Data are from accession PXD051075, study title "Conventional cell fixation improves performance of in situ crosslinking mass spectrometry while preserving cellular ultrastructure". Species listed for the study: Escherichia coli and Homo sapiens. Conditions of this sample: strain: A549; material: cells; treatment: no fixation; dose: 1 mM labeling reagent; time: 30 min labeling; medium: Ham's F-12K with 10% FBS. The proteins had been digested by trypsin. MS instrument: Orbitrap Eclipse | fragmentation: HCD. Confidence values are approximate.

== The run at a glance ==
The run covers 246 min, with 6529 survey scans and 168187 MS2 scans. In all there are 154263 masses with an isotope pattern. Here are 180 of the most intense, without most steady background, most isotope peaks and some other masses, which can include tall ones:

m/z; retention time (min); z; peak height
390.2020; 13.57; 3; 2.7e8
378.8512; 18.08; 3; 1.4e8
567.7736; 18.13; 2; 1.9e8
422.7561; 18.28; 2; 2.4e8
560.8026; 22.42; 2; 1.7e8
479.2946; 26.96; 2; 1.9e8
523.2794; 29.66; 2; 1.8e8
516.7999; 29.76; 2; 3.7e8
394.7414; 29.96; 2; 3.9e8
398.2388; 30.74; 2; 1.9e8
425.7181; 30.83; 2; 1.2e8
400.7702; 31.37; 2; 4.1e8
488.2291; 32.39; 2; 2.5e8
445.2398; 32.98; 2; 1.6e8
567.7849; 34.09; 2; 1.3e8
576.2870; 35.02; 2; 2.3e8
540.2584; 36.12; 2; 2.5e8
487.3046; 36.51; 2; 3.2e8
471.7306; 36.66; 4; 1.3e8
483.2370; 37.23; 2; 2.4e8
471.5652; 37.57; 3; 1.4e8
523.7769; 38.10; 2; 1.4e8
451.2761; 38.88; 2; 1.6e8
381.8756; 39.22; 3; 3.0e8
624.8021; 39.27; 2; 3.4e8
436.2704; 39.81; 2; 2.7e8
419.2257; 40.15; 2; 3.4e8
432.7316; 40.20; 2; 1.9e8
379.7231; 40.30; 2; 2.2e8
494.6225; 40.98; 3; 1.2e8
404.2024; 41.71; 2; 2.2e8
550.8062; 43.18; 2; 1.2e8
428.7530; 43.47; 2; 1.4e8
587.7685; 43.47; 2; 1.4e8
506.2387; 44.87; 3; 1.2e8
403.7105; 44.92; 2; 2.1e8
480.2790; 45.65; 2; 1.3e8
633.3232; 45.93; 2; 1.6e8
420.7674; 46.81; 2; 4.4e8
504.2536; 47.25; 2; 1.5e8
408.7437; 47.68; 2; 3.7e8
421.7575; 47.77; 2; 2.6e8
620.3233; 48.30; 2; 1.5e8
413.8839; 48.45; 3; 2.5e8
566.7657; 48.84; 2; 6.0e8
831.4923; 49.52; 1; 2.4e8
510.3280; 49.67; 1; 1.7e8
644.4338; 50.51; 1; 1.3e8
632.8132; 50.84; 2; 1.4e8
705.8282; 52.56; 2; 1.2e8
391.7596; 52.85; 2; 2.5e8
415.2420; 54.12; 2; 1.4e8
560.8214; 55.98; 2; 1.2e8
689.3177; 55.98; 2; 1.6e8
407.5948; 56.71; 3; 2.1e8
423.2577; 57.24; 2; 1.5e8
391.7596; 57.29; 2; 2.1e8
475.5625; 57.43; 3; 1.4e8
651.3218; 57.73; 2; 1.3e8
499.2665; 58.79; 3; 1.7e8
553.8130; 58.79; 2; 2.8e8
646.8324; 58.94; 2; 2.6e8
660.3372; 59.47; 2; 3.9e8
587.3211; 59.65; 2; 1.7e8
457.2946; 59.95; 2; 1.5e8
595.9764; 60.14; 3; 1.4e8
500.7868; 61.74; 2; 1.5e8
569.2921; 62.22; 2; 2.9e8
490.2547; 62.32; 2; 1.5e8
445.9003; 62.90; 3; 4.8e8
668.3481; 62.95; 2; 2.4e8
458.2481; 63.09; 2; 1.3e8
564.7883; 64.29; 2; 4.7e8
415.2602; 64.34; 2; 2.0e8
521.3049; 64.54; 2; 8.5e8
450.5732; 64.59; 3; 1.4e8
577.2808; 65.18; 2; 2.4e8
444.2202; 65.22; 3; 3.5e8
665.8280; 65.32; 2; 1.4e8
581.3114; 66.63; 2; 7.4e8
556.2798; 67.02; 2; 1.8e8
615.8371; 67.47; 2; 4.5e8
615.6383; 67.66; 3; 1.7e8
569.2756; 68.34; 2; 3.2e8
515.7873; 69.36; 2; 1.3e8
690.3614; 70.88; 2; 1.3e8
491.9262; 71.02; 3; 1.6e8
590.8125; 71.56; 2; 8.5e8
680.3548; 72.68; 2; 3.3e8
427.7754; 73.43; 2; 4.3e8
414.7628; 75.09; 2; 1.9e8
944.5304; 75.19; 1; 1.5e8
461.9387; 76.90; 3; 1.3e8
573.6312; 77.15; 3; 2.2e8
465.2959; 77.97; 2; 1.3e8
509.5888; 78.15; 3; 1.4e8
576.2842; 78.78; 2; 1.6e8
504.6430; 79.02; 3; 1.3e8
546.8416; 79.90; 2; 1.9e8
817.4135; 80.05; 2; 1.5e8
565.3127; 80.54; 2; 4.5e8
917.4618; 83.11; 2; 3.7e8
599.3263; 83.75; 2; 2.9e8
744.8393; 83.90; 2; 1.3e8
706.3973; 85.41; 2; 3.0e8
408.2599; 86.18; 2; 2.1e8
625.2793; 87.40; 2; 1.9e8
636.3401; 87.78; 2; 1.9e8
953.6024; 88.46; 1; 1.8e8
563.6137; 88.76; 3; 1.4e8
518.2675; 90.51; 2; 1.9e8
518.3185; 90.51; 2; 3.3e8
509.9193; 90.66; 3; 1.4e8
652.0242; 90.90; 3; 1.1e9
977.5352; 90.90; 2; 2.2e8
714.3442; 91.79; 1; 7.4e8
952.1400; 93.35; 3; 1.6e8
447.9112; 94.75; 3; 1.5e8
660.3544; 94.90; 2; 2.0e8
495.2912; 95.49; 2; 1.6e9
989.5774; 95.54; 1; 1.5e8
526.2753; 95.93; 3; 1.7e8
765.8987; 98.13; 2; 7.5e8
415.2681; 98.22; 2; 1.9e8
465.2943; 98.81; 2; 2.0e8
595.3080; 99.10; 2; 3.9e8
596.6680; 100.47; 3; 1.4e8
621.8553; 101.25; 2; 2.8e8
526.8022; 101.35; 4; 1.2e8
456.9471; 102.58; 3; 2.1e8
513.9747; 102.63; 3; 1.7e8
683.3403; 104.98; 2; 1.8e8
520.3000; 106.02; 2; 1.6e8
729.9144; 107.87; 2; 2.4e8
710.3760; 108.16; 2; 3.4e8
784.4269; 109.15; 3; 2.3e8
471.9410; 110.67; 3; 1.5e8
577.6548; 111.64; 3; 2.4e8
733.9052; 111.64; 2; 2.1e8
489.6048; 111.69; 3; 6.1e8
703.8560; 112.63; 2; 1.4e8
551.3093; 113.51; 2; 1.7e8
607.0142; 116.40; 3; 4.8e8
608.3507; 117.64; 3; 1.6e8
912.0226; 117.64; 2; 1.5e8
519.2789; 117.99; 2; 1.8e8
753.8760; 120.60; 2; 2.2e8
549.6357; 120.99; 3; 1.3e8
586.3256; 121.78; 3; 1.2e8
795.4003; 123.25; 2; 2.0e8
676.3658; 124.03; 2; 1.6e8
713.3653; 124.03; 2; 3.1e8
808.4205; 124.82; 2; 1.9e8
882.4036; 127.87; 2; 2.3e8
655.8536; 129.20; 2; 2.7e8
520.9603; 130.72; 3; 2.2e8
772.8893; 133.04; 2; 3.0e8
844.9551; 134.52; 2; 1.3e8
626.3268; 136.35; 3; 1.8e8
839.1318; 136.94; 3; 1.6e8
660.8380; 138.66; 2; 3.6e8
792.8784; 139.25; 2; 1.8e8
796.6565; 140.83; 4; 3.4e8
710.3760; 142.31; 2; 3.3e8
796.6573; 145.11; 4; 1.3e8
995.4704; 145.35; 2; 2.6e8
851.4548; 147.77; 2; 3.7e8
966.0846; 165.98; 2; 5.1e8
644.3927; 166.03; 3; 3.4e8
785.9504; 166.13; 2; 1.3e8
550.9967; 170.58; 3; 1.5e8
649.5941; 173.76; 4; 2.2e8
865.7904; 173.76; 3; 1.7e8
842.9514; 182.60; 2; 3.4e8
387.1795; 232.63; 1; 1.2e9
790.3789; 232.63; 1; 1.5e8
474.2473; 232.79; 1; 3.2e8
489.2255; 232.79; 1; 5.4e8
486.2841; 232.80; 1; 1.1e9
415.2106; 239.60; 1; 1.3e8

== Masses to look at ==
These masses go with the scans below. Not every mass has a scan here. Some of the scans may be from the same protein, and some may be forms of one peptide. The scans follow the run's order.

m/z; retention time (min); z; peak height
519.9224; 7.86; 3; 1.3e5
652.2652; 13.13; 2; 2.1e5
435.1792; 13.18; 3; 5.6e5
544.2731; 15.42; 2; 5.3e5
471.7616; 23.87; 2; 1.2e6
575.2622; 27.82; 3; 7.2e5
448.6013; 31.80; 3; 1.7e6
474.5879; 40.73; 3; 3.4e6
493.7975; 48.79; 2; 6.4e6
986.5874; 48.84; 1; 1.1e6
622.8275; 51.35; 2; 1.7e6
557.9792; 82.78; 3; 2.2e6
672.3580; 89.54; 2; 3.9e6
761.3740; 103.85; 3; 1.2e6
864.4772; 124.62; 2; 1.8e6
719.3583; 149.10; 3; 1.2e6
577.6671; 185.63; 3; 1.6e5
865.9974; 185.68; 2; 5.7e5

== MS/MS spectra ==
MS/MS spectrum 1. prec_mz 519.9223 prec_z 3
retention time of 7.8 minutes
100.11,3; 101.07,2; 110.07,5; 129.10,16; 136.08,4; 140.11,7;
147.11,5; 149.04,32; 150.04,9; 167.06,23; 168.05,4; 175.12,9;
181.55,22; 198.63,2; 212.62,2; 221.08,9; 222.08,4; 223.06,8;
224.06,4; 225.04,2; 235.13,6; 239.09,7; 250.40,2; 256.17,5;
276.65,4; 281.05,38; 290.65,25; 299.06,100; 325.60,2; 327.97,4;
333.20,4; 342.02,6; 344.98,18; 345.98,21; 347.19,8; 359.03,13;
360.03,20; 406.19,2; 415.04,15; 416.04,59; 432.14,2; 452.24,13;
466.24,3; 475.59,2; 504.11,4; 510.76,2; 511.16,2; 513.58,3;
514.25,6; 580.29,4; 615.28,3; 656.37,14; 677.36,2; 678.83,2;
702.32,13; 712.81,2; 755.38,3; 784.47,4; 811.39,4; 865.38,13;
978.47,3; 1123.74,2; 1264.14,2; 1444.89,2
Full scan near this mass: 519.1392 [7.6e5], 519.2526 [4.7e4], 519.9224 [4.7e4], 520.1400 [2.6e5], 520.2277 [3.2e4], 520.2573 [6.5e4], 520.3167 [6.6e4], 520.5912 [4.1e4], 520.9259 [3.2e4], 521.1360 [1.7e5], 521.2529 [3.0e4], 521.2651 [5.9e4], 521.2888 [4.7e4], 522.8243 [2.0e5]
Fragment matches: y1 +R = 175.12; y5 = 615.28; y6 +S = 702.32; y7 +Y = 865.38; y8 +L = 978.47; b4 = 452.24; b5 +Q = 580.29; b5^2+ = 290.65; b6^2+ +L = 347.19; imm(Q) = 101.07; imm(H) = 110.07; imm(Y) = 136.08
Possible peptides:
- RGTHQLYSTSHDR 99%

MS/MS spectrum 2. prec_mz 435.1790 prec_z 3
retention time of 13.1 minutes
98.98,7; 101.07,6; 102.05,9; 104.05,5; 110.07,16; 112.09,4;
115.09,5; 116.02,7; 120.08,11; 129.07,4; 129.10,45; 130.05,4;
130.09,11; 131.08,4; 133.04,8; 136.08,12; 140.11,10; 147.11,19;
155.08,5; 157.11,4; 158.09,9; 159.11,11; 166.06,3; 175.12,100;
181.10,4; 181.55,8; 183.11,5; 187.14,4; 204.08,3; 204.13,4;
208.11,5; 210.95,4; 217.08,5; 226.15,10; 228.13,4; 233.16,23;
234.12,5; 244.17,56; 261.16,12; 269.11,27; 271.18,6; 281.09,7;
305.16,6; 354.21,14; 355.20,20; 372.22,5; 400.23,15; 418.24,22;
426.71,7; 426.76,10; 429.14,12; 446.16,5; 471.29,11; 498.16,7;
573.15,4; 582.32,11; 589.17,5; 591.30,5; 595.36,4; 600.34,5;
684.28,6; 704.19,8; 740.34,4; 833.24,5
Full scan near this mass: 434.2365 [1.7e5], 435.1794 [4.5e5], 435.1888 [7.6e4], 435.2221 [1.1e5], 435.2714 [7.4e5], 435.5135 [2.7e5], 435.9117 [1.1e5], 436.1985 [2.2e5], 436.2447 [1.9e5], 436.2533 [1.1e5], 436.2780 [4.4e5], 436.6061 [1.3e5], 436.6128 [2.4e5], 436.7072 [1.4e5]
Fragment matches: y1 +K = 147.11; y2 +P = 244.17; y3 +Q = 372.22; y4 +V = 471.29; y5 +E = 600.34; b2 +MH = 269.11; b3 +C[+57.0215] = 429.14; b4 +C[+57.0215] = 589.17; b5 +D = 704.19; b6 +E = 833.24; y1-H2O = 129.10; y1-NH3 = 130.09; y2-H2O = 226.15; y3-H2O = 354.21; y3-NH3 = 355.20; y5-H2O = 582.32; int(HC[+57.0215]C[+57.0215]D) = 573.15; imm(Q) = 101.07; imm(E) = 102.05; imm(M) = 104.05; imm(H) = 110.07; imm(C(cam)) = 133.04
Possible peptides:
- MHC[+57.0215]C[+57.0215]DEVQPK 99%

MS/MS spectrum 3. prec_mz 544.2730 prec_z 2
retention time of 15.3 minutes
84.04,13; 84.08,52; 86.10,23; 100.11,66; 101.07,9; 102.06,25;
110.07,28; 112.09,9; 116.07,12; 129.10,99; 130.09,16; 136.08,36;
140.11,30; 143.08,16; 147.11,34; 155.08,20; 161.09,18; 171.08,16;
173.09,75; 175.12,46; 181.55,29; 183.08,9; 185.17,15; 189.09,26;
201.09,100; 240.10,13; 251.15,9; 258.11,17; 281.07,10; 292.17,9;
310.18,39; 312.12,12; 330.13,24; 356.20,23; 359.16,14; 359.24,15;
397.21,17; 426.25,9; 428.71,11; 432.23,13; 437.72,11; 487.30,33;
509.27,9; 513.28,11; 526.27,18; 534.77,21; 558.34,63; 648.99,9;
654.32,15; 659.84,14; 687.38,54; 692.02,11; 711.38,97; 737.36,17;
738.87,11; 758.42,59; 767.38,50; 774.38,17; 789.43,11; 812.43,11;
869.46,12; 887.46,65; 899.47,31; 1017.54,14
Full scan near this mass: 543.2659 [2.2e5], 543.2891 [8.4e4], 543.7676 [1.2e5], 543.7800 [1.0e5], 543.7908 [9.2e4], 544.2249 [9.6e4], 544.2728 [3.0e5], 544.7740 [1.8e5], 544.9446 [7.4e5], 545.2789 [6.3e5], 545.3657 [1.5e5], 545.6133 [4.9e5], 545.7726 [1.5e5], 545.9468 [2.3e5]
Fragment matches: y1 +R = 175.12; y4 +PGP = 426.25; y5 +S = 513.28; y7 +PT = 711.38; y7^2+ = 356.20; y8 +T = 812.43; y9 +S = 899.47; b2 +ST = 189.09; b2-H2O = 171.08; b3-H2O = 258.11; b4-H2O = 359.16; a2 = 161.09; imm(R-NH3) = 112.09
Possible peptides:
- STSTPTSPGPR 95%

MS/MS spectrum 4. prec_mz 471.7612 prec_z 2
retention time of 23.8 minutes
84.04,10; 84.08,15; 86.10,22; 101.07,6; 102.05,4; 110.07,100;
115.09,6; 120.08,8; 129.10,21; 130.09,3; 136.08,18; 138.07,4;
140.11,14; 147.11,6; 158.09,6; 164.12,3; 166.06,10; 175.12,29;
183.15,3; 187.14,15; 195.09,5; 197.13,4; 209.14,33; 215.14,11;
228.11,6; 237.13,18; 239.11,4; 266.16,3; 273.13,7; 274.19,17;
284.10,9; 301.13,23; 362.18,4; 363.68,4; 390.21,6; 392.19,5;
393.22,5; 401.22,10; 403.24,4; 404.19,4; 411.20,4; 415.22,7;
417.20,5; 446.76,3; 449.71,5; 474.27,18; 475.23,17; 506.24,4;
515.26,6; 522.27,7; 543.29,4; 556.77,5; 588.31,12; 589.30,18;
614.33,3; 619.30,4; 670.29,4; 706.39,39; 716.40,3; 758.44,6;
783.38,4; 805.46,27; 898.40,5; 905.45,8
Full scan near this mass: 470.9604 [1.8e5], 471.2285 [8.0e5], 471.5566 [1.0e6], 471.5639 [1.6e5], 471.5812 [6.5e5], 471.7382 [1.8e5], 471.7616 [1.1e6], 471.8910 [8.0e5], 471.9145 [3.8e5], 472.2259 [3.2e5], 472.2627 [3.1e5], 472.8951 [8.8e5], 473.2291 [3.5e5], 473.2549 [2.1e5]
Fragment matches: y1 +R = 175.12; y3 +AF = 393.22; y4 +E = 522.27; y5 +K[+56.0262] = 706.39; y6 +V = 805.46; b2 +HV = 237.13; y1-NH3 = 158.09; b3-H2O = 403.24; a2 = 209.14; imm(E-H2O) = 84.04; imm(E) = 102.05; imm(H) = 110.07; imm(F) = 120.08
Possible peptides:
- HVK[+56.0262]EAFR 90%

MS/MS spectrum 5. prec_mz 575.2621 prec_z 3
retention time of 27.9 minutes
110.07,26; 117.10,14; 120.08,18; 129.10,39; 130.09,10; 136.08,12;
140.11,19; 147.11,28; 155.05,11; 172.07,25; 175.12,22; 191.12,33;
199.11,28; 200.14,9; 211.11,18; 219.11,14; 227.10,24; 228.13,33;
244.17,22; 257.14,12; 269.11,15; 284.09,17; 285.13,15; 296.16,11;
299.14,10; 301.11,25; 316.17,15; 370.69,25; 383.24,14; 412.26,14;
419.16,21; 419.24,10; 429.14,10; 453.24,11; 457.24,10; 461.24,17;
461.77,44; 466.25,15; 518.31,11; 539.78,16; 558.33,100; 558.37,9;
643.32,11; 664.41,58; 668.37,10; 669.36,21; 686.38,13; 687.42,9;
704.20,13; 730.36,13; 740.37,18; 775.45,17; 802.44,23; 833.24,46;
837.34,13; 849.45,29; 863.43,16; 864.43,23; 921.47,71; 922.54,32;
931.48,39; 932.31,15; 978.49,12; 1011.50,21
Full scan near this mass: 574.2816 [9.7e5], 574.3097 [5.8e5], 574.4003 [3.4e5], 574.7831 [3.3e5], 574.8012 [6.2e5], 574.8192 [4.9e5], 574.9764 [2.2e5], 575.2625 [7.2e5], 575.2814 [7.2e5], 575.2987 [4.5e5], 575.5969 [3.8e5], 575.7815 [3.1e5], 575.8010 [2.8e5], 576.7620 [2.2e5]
Against scan 2, the neutral mass is about 420.25 Da heavier. The peaks in common include scan 2's b2, b3, b5, b6 and y1. Moved by the same mass: scan 2's y2 to 664.41 (y5 here).
Fragment matches: y1 +K = 147.11; y3 +HV = 383.24; y5 +PK[+56.0262] = 664.41; b2 +MH = 269.11; b3 +C[+57.0215] = 429.14; b5 +C[+57.0215]D = 704.20; b6 +E = 833.24; b7 +V = 932.31; y1-H2O = 129.10; y1-NH3 = 130.09; y6-NH3 = 775.45; imm(H) = 110.07
Possible peptides:
- MHC[+57.0215]C[+57.0215]DEVQPK[+56.0262]HVK 85%

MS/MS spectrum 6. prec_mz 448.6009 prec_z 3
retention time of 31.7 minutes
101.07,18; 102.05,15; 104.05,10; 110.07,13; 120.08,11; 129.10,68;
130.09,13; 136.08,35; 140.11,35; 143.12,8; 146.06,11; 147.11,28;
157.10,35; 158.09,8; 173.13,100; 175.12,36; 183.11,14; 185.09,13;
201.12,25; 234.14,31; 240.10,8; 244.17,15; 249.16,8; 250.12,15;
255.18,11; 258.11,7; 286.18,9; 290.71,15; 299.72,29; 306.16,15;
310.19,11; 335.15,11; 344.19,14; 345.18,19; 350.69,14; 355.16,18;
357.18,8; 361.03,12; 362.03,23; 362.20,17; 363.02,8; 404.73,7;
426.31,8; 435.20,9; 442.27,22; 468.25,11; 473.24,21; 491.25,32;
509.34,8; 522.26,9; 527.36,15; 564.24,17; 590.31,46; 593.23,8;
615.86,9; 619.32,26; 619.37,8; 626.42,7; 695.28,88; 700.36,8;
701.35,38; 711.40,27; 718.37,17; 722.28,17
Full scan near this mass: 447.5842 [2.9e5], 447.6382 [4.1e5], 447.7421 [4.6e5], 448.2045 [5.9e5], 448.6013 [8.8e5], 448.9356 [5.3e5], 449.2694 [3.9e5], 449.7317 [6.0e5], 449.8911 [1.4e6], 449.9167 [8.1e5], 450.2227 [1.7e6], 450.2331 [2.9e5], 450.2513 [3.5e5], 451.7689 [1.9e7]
Fragment matches: y1 +K = 147.11; y2 +S = 234.14; y3 +Q = 362.20; y4 +E = 491.25; y5 +V = 590.31; y6 +Q = 718.37; y10^2+ = 615.86; b3 +IKK[+56.0262] = 426.31; b4 +T = 527.36; b5 +V = 626.42; y1-H2O = 129.10; y1-NH3 = 130.09; y3-H2O = 344.19; y3-NH3 = 345.18; y4-H2O = 473.24; y6-H2O = 700.36; y6-NH3 = 701.35; y6-H2O^2+ = 350.69; b4-H2O = 509.34; b4-H2O^2+ = 255.18; int(QVE) = 357.18; imm(Q) = 101.07; imm(E) = 102.05
Possible peptides:
- IKK[+56.0262]TVQVEQSK 65%
- IK[+56.0262]KTVQVEQSK 25%
The doubt is over which residue is modified.

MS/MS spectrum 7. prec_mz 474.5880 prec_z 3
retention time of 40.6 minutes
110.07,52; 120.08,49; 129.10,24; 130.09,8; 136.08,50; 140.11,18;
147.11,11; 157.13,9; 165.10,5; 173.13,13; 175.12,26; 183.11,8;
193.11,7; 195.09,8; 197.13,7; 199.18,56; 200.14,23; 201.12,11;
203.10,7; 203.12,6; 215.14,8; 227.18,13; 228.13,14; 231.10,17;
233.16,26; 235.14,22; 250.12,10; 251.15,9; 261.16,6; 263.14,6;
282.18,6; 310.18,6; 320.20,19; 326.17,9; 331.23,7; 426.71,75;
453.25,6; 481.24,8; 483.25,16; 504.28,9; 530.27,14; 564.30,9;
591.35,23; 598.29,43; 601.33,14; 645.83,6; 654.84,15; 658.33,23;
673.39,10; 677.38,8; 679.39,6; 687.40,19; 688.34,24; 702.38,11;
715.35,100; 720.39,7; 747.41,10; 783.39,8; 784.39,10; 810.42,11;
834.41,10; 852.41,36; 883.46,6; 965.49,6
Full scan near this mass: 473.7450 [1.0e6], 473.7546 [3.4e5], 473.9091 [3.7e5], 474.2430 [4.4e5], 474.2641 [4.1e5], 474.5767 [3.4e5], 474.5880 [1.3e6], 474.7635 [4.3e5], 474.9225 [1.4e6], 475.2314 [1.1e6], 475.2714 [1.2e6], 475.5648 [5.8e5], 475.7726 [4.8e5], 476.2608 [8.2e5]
Fragment matches: y1 +R = 175.12; y6 = 530.27; y8 +GA = 658.33; y9 +G = 715.35; y10 +H = 852.41; y10^2+ = 426.71; y11 +I = 965.49; y11^2+ = 483.25; y13^2+ +TE = 598.29; y14^2+ +L = 654.84; b2 +LL = 227.18; y14-H2O^2+ = 645.83; a2 = 199.18; int(HG) = 195.09; int(LT-H2O) = 197.13; int(TE-CO) = 203.10; int(LT) = 215.14; int(TE) = 231.10; int(IH) = 251.15; int(TEIH) = 481.24; imm(H) = 110.07
Possible peptides:
- LLTEIHGGAGGPSGR 99%

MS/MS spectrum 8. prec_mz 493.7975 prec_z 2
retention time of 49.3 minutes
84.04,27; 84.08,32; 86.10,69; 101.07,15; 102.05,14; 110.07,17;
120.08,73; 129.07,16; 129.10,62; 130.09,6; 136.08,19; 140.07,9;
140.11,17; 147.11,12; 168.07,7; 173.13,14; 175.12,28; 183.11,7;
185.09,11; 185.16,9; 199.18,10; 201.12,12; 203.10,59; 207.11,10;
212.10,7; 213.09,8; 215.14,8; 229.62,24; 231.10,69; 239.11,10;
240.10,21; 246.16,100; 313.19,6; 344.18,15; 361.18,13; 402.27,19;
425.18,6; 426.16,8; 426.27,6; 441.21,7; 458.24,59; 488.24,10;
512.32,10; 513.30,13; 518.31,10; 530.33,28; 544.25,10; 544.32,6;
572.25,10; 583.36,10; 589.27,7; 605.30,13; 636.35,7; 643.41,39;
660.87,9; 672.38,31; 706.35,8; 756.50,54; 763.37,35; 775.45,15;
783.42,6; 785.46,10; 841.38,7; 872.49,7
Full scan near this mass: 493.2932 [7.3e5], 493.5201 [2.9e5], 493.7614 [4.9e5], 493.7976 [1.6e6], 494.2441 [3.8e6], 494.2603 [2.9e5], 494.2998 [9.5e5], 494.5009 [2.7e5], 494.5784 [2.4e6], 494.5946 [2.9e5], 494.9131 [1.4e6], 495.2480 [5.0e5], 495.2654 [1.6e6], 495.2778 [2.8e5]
Fragment matches: y1 +K = 147.11; y3 +K[+56.0262]A = 402.27; y4 +Q = 530.33; y5 +I = 643.41; y6 +L = 756.50; b2 +TE = 231.10; b3 +L = 344.18; y1-H2O = 129.10; y1-NH3 = 130.09; y2-NH3 = 201.12; y4-H2O = 512.32; y4-NH3 = 513.30; b2-H2O = 213.09; a2 = 203.10; int(IQK[+56.0262]) = 426.27; imm(E-H2O) = 84.04; imm(K-NH3) = 84.08; imm(L/I) = 86.10; imm(Q) = 101.07; imm(E) = 102.05
Possible peptides:
- TELIQK[+56.0262]AK 90%

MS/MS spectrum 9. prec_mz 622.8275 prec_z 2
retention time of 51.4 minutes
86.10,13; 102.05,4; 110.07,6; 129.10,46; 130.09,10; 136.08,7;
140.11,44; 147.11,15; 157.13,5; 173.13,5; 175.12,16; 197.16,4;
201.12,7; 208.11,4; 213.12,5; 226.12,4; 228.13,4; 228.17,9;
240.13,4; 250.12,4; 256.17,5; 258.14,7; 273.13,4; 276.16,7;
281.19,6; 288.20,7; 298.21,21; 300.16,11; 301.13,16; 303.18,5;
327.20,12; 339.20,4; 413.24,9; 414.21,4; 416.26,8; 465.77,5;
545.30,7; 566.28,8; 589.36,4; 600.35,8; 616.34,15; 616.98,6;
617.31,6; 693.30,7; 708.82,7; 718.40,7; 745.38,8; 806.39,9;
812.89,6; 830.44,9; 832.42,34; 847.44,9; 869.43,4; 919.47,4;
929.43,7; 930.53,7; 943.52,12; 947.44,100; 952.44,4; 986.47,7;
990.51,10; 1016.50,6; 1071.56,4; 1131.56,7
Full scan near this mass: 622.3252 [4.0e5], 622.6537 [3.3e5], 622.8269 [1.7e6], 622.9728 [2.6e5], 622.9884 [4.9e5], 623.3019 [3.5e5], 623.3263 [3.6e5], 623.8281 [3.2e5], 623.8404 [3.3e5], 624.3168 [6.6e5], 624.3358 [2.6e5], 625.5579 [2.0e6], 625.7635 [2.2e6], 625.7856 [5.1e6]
Fragment matches: y1 +R = 175.12; y2 +Q = 303.18; y3 +L = 416.26; y4 +E = 545.30; y5 +A = 616.34; y6 +E = 745.38; y7 +S = 832.42; y8 +D = 947.44; y9 +K[+56.0262] = 1131.56; y9^2+ = 566.28; b2 +LK[+56.0262] = 298.21; b3 +D = 413.24; y8-H2O = 929.43; b2-NH3 = 281.19; int(K[+56.0262]D) = 300.16; imm(L/I) = 86.10; imm(E) = 102.05
Possible peptides:
- LK[+56.0262]DSEAELQR 90%

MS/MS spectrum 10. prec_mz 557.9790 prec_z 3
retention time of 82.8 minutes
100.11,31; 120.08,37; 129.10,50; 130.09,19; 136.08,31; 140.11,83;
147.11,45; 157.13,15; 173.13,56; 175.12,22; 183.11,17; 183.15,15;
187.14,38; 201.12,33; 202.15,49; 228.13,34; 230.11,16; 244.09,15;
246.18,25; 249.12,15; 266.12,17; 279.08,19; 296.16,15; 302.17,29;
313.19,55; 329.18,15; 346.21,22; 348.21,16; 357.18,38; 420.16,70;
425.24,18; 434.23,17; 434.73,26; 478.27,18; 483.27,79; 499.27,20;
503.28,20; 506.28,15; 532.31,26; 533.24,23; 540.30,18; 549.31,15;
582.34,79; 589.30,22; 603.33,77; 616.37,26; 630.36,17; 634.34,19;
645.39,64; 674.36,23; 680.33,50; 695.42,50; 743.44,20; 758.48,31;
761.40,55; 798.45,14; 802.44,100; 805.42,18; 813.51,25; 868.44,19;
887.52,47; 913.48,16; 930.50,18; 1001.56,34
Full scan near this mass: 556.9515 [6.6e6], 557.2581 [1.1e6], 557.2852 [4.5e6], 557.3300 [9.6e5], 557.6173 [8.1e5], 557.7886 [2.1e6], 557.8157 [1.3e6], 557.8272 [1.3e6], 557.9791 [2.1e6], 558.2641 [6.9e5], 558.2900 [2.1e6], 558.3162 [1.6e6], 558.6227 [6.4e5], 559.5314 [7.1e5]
Fragment matches: y1 +R = 175.12; y4 +IMS = 506.28; y5 +P = 603.33; y5^2+ = 302.17; y6 +A = 674.36; y7 +S = 761.40; b2 +SL = 201.12; b7 = 798.45; b2-H2O = 183.11; a2 = 173.13
Possible peptides:
- SLKQNINLSAPIMSR 99%
Probable second peptide in the scan: INEILSNALK (2+, m/z 557.83): y1 = 147.11; b2 = 228.13; b3 = 357.18; y5 = 532.31; y6 = 645.39; y7 = 758.48; y8 = 887.52; y9 = 1001.56

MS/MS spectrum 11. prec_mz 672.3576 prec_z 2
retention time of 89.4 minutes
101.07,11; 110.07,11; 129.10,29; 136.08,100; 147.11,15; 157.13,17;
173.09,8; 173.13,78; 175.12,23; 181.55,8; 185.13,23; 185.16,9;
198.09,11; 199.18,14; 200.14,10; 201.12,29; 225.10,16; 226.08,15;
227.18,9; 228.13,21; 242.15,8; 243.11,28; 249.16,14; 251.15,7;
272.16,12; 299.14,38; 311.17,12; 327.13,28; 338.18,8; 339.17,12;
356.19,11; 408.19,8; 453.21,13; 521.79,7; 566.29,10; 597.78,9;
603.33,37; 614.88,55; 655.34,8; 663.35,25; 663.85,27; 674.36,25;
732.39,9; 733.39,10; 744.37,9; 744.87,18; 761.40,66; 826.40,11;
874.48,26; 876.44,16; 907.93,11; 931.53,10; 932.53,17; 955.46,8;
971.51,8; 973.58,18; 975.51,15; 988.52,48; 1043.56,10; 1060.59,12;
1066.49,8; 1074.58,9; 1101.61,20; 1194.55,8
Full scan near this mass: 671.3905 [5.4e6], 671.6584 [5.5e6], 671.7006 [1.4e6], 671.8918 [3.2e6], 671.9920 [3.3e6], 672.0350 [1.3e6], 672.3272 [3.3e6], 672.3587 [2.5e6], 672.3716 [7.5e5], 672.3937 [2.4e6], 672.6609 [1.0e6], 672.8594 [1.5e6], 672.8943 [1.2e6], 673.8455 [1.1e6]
Against scan 10, this peptide measures about 328.21 Da lighter. Recurring here: that scan's y1, y5, y6 and y7.
Fragment matches: y1 +R = 175.12; y5 = 603.33; y6 +A = 674.36; y7 +S = 761.40; y8 +L = 874.48; y9 +N = 988.52; y10 +I = 1101.61; b2 +QN = 243.11; b3 +I = 356.19; y7-NH3 = 744.37; b2-H2O = 225.10; b2-NH3 = 226.08; b3-H2O = 338.18; b3-NH3 = 339.17; b4-NH3 = 453.21; b5-NH3 = 566.29; a1 = 101.07; parent-H2O^2+ = 663.35; int(LSA) = 272.16; parent-H2O^2+ iso1 = 663.85
Possible peptides:
- QNINLSAPIMSR 99%

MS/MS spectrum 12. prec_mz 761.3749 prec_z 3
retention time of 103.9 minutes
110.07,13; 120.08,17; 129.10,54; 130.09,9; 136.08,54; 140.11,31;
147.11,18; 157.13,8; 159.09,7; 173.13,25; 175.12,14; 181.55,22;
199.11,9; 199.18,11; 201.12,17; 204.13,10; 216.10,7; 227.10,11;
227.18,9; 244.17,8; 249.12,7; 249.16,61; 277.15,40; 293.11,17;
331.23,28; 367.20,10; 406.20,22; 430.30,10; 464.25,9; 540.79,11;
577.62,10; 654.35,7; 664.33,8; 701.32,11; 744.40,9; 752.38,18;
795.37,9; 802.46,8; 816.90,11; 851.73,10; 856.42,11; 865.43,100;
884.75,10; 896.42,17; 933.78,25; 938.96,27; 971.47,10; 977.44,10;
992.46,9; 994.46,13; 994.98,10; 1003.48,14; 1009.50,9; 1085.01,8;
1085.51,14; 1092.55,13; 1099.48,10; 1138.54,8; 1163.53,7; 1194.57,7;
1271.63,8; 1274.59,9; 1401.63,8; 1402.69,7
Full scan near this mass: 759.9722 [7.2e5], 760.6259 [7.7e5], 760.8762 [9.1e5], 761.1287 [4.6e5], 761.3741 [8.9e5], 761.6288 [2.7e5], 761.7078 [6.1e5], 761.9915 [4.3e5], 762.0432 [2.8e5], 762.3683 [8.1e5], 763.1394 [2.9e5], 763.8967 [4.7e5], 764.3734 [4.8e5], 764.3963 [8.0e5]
Fragment matches: y1 +K = 147.11; y2 +K[+56.0262] = 331.23; y3 +V = 430.30; y11 = 1402.69; y12^2+ +T = 752.38; y13^2+ +E = 816.90; y14^2+ +P = 865.43; y15^2+ +F = 938.96; y16^2+ +E = 1003.48; y17^2+ +Y = 1085.01; b2 +IY = 277.15; b3 +E = 406.20; y1-H2O = 129.10; y1-NH3 = 130.09; y14-H2O^2+ = 856.42; y16-NH3^2+ = 994.98; a2 = 249.16; int(PE-CO) = 199.11; int(PE) = 227.10; int(YE) = 293.11; imm(F) = 120.08; imm(Y) = 136.08; y17^2+ iso1 = 1085.51
Possible peptides:
- IYEFPETDDEEENKLVK[+56.0262]K 90%

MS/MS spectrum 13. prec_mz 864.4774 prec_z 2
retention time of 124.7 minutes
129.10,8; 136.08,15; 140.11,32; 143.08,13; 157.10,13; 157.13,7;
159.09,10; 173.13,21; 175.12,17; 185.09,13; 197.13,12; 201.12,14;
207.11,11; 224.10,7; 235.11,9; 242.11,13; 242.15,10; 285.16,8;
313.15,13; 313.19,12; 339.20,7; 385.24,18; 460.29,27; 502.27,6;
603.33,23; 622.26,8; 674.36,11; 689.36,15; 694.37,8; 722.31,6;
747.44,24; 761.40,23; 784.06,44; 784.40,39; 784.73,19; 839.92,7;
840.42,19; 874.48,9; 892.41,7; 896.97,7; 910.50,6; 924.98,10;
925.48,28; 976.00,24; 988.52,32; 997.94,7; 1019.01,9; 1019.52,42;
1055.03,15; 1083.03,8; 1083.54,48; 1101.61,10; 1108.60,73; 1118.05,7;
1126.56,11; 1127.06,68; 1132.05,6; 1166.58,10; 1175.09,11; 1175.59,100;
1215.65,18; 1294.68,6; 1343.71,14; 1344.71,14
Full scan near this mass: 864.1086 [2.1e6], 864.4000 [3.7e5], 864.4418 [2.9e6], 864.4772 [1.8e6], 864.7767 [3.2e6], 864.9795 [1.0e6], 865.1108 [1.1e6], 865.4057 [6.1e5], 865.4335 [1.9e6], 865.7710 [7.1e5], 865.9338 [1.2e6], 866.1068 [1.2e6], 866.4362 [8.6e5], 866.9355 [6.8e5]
Compared with scan 10, this peptide measures about 56.03 Da heavier. Shared peaks include that scan's b2, y1, y5, y6 and y7.
Fragment matches: y1 +R = 175.12; y5 = 603.33; y6 +A = 674.36; y7 +S = 761.40; y8 +L = 874.48; y9 +N = 988.52; y10 +I = 1101.61; y11 +N = 1215.65; y12 +Q = 1343.71; b2 +SL = 201.12; b3 +K[+56.0262] = 385.24; b10-NH3 = 1108.60; a2 = 173.13; y12 iso1 = 1344.71
Possible peptides:
- SLK[+56.0262]QNINLSAPIMSR 90%

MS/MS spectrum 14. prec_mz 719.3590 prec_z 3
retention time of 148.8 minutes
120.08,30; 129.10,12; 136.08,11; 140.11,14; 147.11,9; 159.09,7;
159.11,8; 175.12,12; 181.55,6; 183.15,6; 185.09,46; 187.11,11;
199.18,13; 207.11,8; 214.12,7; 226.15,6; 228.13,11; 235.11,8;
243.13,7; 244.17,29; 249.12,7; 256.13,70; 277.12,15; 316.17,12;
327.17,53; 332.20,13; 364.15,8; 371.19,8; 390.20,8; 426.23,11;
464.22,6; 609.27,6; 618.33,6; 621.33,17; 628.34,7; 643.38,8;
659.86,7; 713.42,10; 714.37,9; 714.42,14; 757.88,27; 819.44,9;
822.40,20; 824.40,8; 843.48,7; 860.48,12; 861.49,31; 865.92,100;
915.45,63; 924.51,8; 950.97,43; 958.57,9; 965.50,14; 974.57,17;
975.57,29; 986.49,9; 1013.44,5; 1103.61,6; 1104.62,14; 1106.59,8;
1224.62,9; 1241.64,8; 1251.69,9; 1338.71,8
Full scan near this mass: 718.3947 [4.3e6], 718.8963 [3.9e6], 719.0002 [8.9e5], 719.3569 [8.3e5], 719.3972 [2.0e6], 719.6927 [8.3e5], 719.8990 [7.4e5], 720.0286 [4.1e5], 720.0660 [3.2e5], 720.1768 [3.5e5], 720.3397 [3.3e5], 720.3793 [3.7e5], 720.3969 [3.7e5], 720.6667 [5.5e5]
Fragment matches: y1 +R = 175.12; y10 = 1241.64; y10^2+ = 621.33; y11^2+ +W = 714.37; y12^2+ +S = 757.88; y13^2+ +E = 822.40; y14^2+ +S = 865.92; y15^2+ +V = 915.45; y16^2+ +A = 950.97; y17^2+ +A = 986.49; b2 +[+42.0106]-AA = 185.09; b3 +A = 256.13; b4 +A = 327.17; b5 +V = 426.23; y10-NH3 = 1224.62; a3 = 228.13; int(VS-CO) = 159.11; int(VS) = 187.11; int(AAA) = 214.12; int(EL) = 243.13; imm(W) = 159.09
Possible peptides:
- [+42.0106]-AAAAVSESWPELELAERER 99%

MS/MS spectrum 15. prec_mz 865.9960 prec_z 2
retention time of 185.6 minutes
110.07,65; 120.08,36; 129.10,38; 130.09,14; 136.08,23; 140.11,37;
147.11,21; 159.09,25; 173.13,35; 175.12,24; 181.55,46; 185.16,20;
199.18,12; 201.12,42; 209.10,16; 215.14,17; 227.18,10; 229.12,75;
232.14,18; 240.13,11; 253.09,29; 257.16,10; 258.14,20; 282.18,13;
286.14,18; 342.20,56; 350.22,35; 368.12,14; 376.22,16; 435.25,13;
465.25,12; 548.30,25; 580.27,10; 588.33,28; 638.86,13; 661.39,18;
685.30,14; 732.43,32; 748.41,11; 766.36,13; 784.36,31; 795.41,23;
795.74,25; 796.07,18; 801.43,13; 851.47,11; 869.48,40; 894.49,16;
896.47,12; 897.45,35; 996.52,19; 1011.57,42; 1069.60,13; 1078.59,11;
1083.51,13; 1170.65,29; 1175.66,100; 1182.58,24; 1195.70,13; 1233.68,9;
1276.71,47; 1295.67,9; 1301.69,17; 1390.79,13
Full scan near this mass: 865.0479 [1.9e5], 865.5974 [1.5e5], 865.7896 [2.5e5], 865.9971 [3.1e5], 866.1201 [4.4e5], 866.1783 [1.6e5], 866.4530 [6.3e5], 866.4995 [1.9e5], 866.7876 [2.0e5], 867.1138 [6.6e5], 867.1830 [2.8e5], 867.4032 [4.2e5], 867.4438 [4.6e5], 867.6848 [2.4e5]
Fragment matches: y1 +R = 175.12; y2 +G = 232.14; y7 = 894.49; y9 +PK[+56.0262] = 1175.66; y9^2+ = 588.33; y10 +T = 1276.71; y10^2+ = 638.86; b2 +DL = 229.12; b3 +L = 342.20; a2 = 201.12; imm(Y) = 136.08
Possible peptides:
- DLLLTPK[+56.0262]C[+57.0215]LYLIGR 90%

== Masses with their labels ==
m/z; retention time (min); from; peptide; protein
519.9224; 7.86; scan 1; RGTHQLYSTSHDR; RRP9
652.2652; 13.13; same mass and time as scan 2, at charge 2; MHC[+57.0215]C[+57.0215]DEVQPK; MCM6
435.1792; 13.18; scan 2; MHC[+57.0215]C[+57.0215]DEVQPK; MCM6
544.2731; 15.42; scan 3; STSTPTSPGPR; ATXN2L
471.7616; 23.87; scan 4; HVK[+56.0262]EAFR; MCM6
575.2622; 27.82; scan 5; MHC[+57.0215]C[+57.0215]DEVQPK[+56.0262]HVK; MCM6
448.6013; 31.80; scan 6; IKK[+56.0262]TVQVEQSK (site uncertain); SEPTIN7
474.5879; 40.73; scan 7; LLTEIHGGAGGPSGR; UBE2S
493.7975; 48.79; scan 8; TELIQK[+56.0262]AK; YWHAQ
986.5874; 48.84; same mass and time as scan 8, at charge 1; TELIQK[+56.0262]AK; YWHAQ
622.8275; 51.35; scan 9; LK[+56.0262]DSEAELQR; SEPTIN7
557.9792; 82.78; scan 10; SLKQNINLSAPIMSR; MCM6
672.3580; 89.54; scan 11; QNINLSAPIMSR; MCM6
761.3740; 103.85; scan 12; IYEFPETDDEEENKLVK[+56.0262]K; SEPTIN7
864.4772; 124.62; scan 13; SLK[+56.0262]QNINLSAPIMSR; MCM6
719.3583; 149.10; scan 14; [+42.0106]-AAAAVSESWPELELAERER; LRRC47
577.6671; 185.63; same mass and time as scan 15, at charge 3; DLLLTPK[+56.0262]C[+57.0215]LYLIGR; MYO1E
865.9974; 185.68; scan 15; DLLLTPK[+56.0262]C[+57.0215]LYLIGR; MYO1E

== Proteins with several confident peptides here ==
- Scans 2, 4, 5, 10, 11 and 13: 5 peptides of DNA replication licensing factor MCM6 (MCM6, Q14566). These scans cover residues 515-529 and 634-650 of its 821 residues.
- Scans 6, 9 and 12: 3 peptides of Septin-7 (SEPTIN7, Q16181). These scans cover residues 87-97, 222-239 and 372-381 of its 437 residues.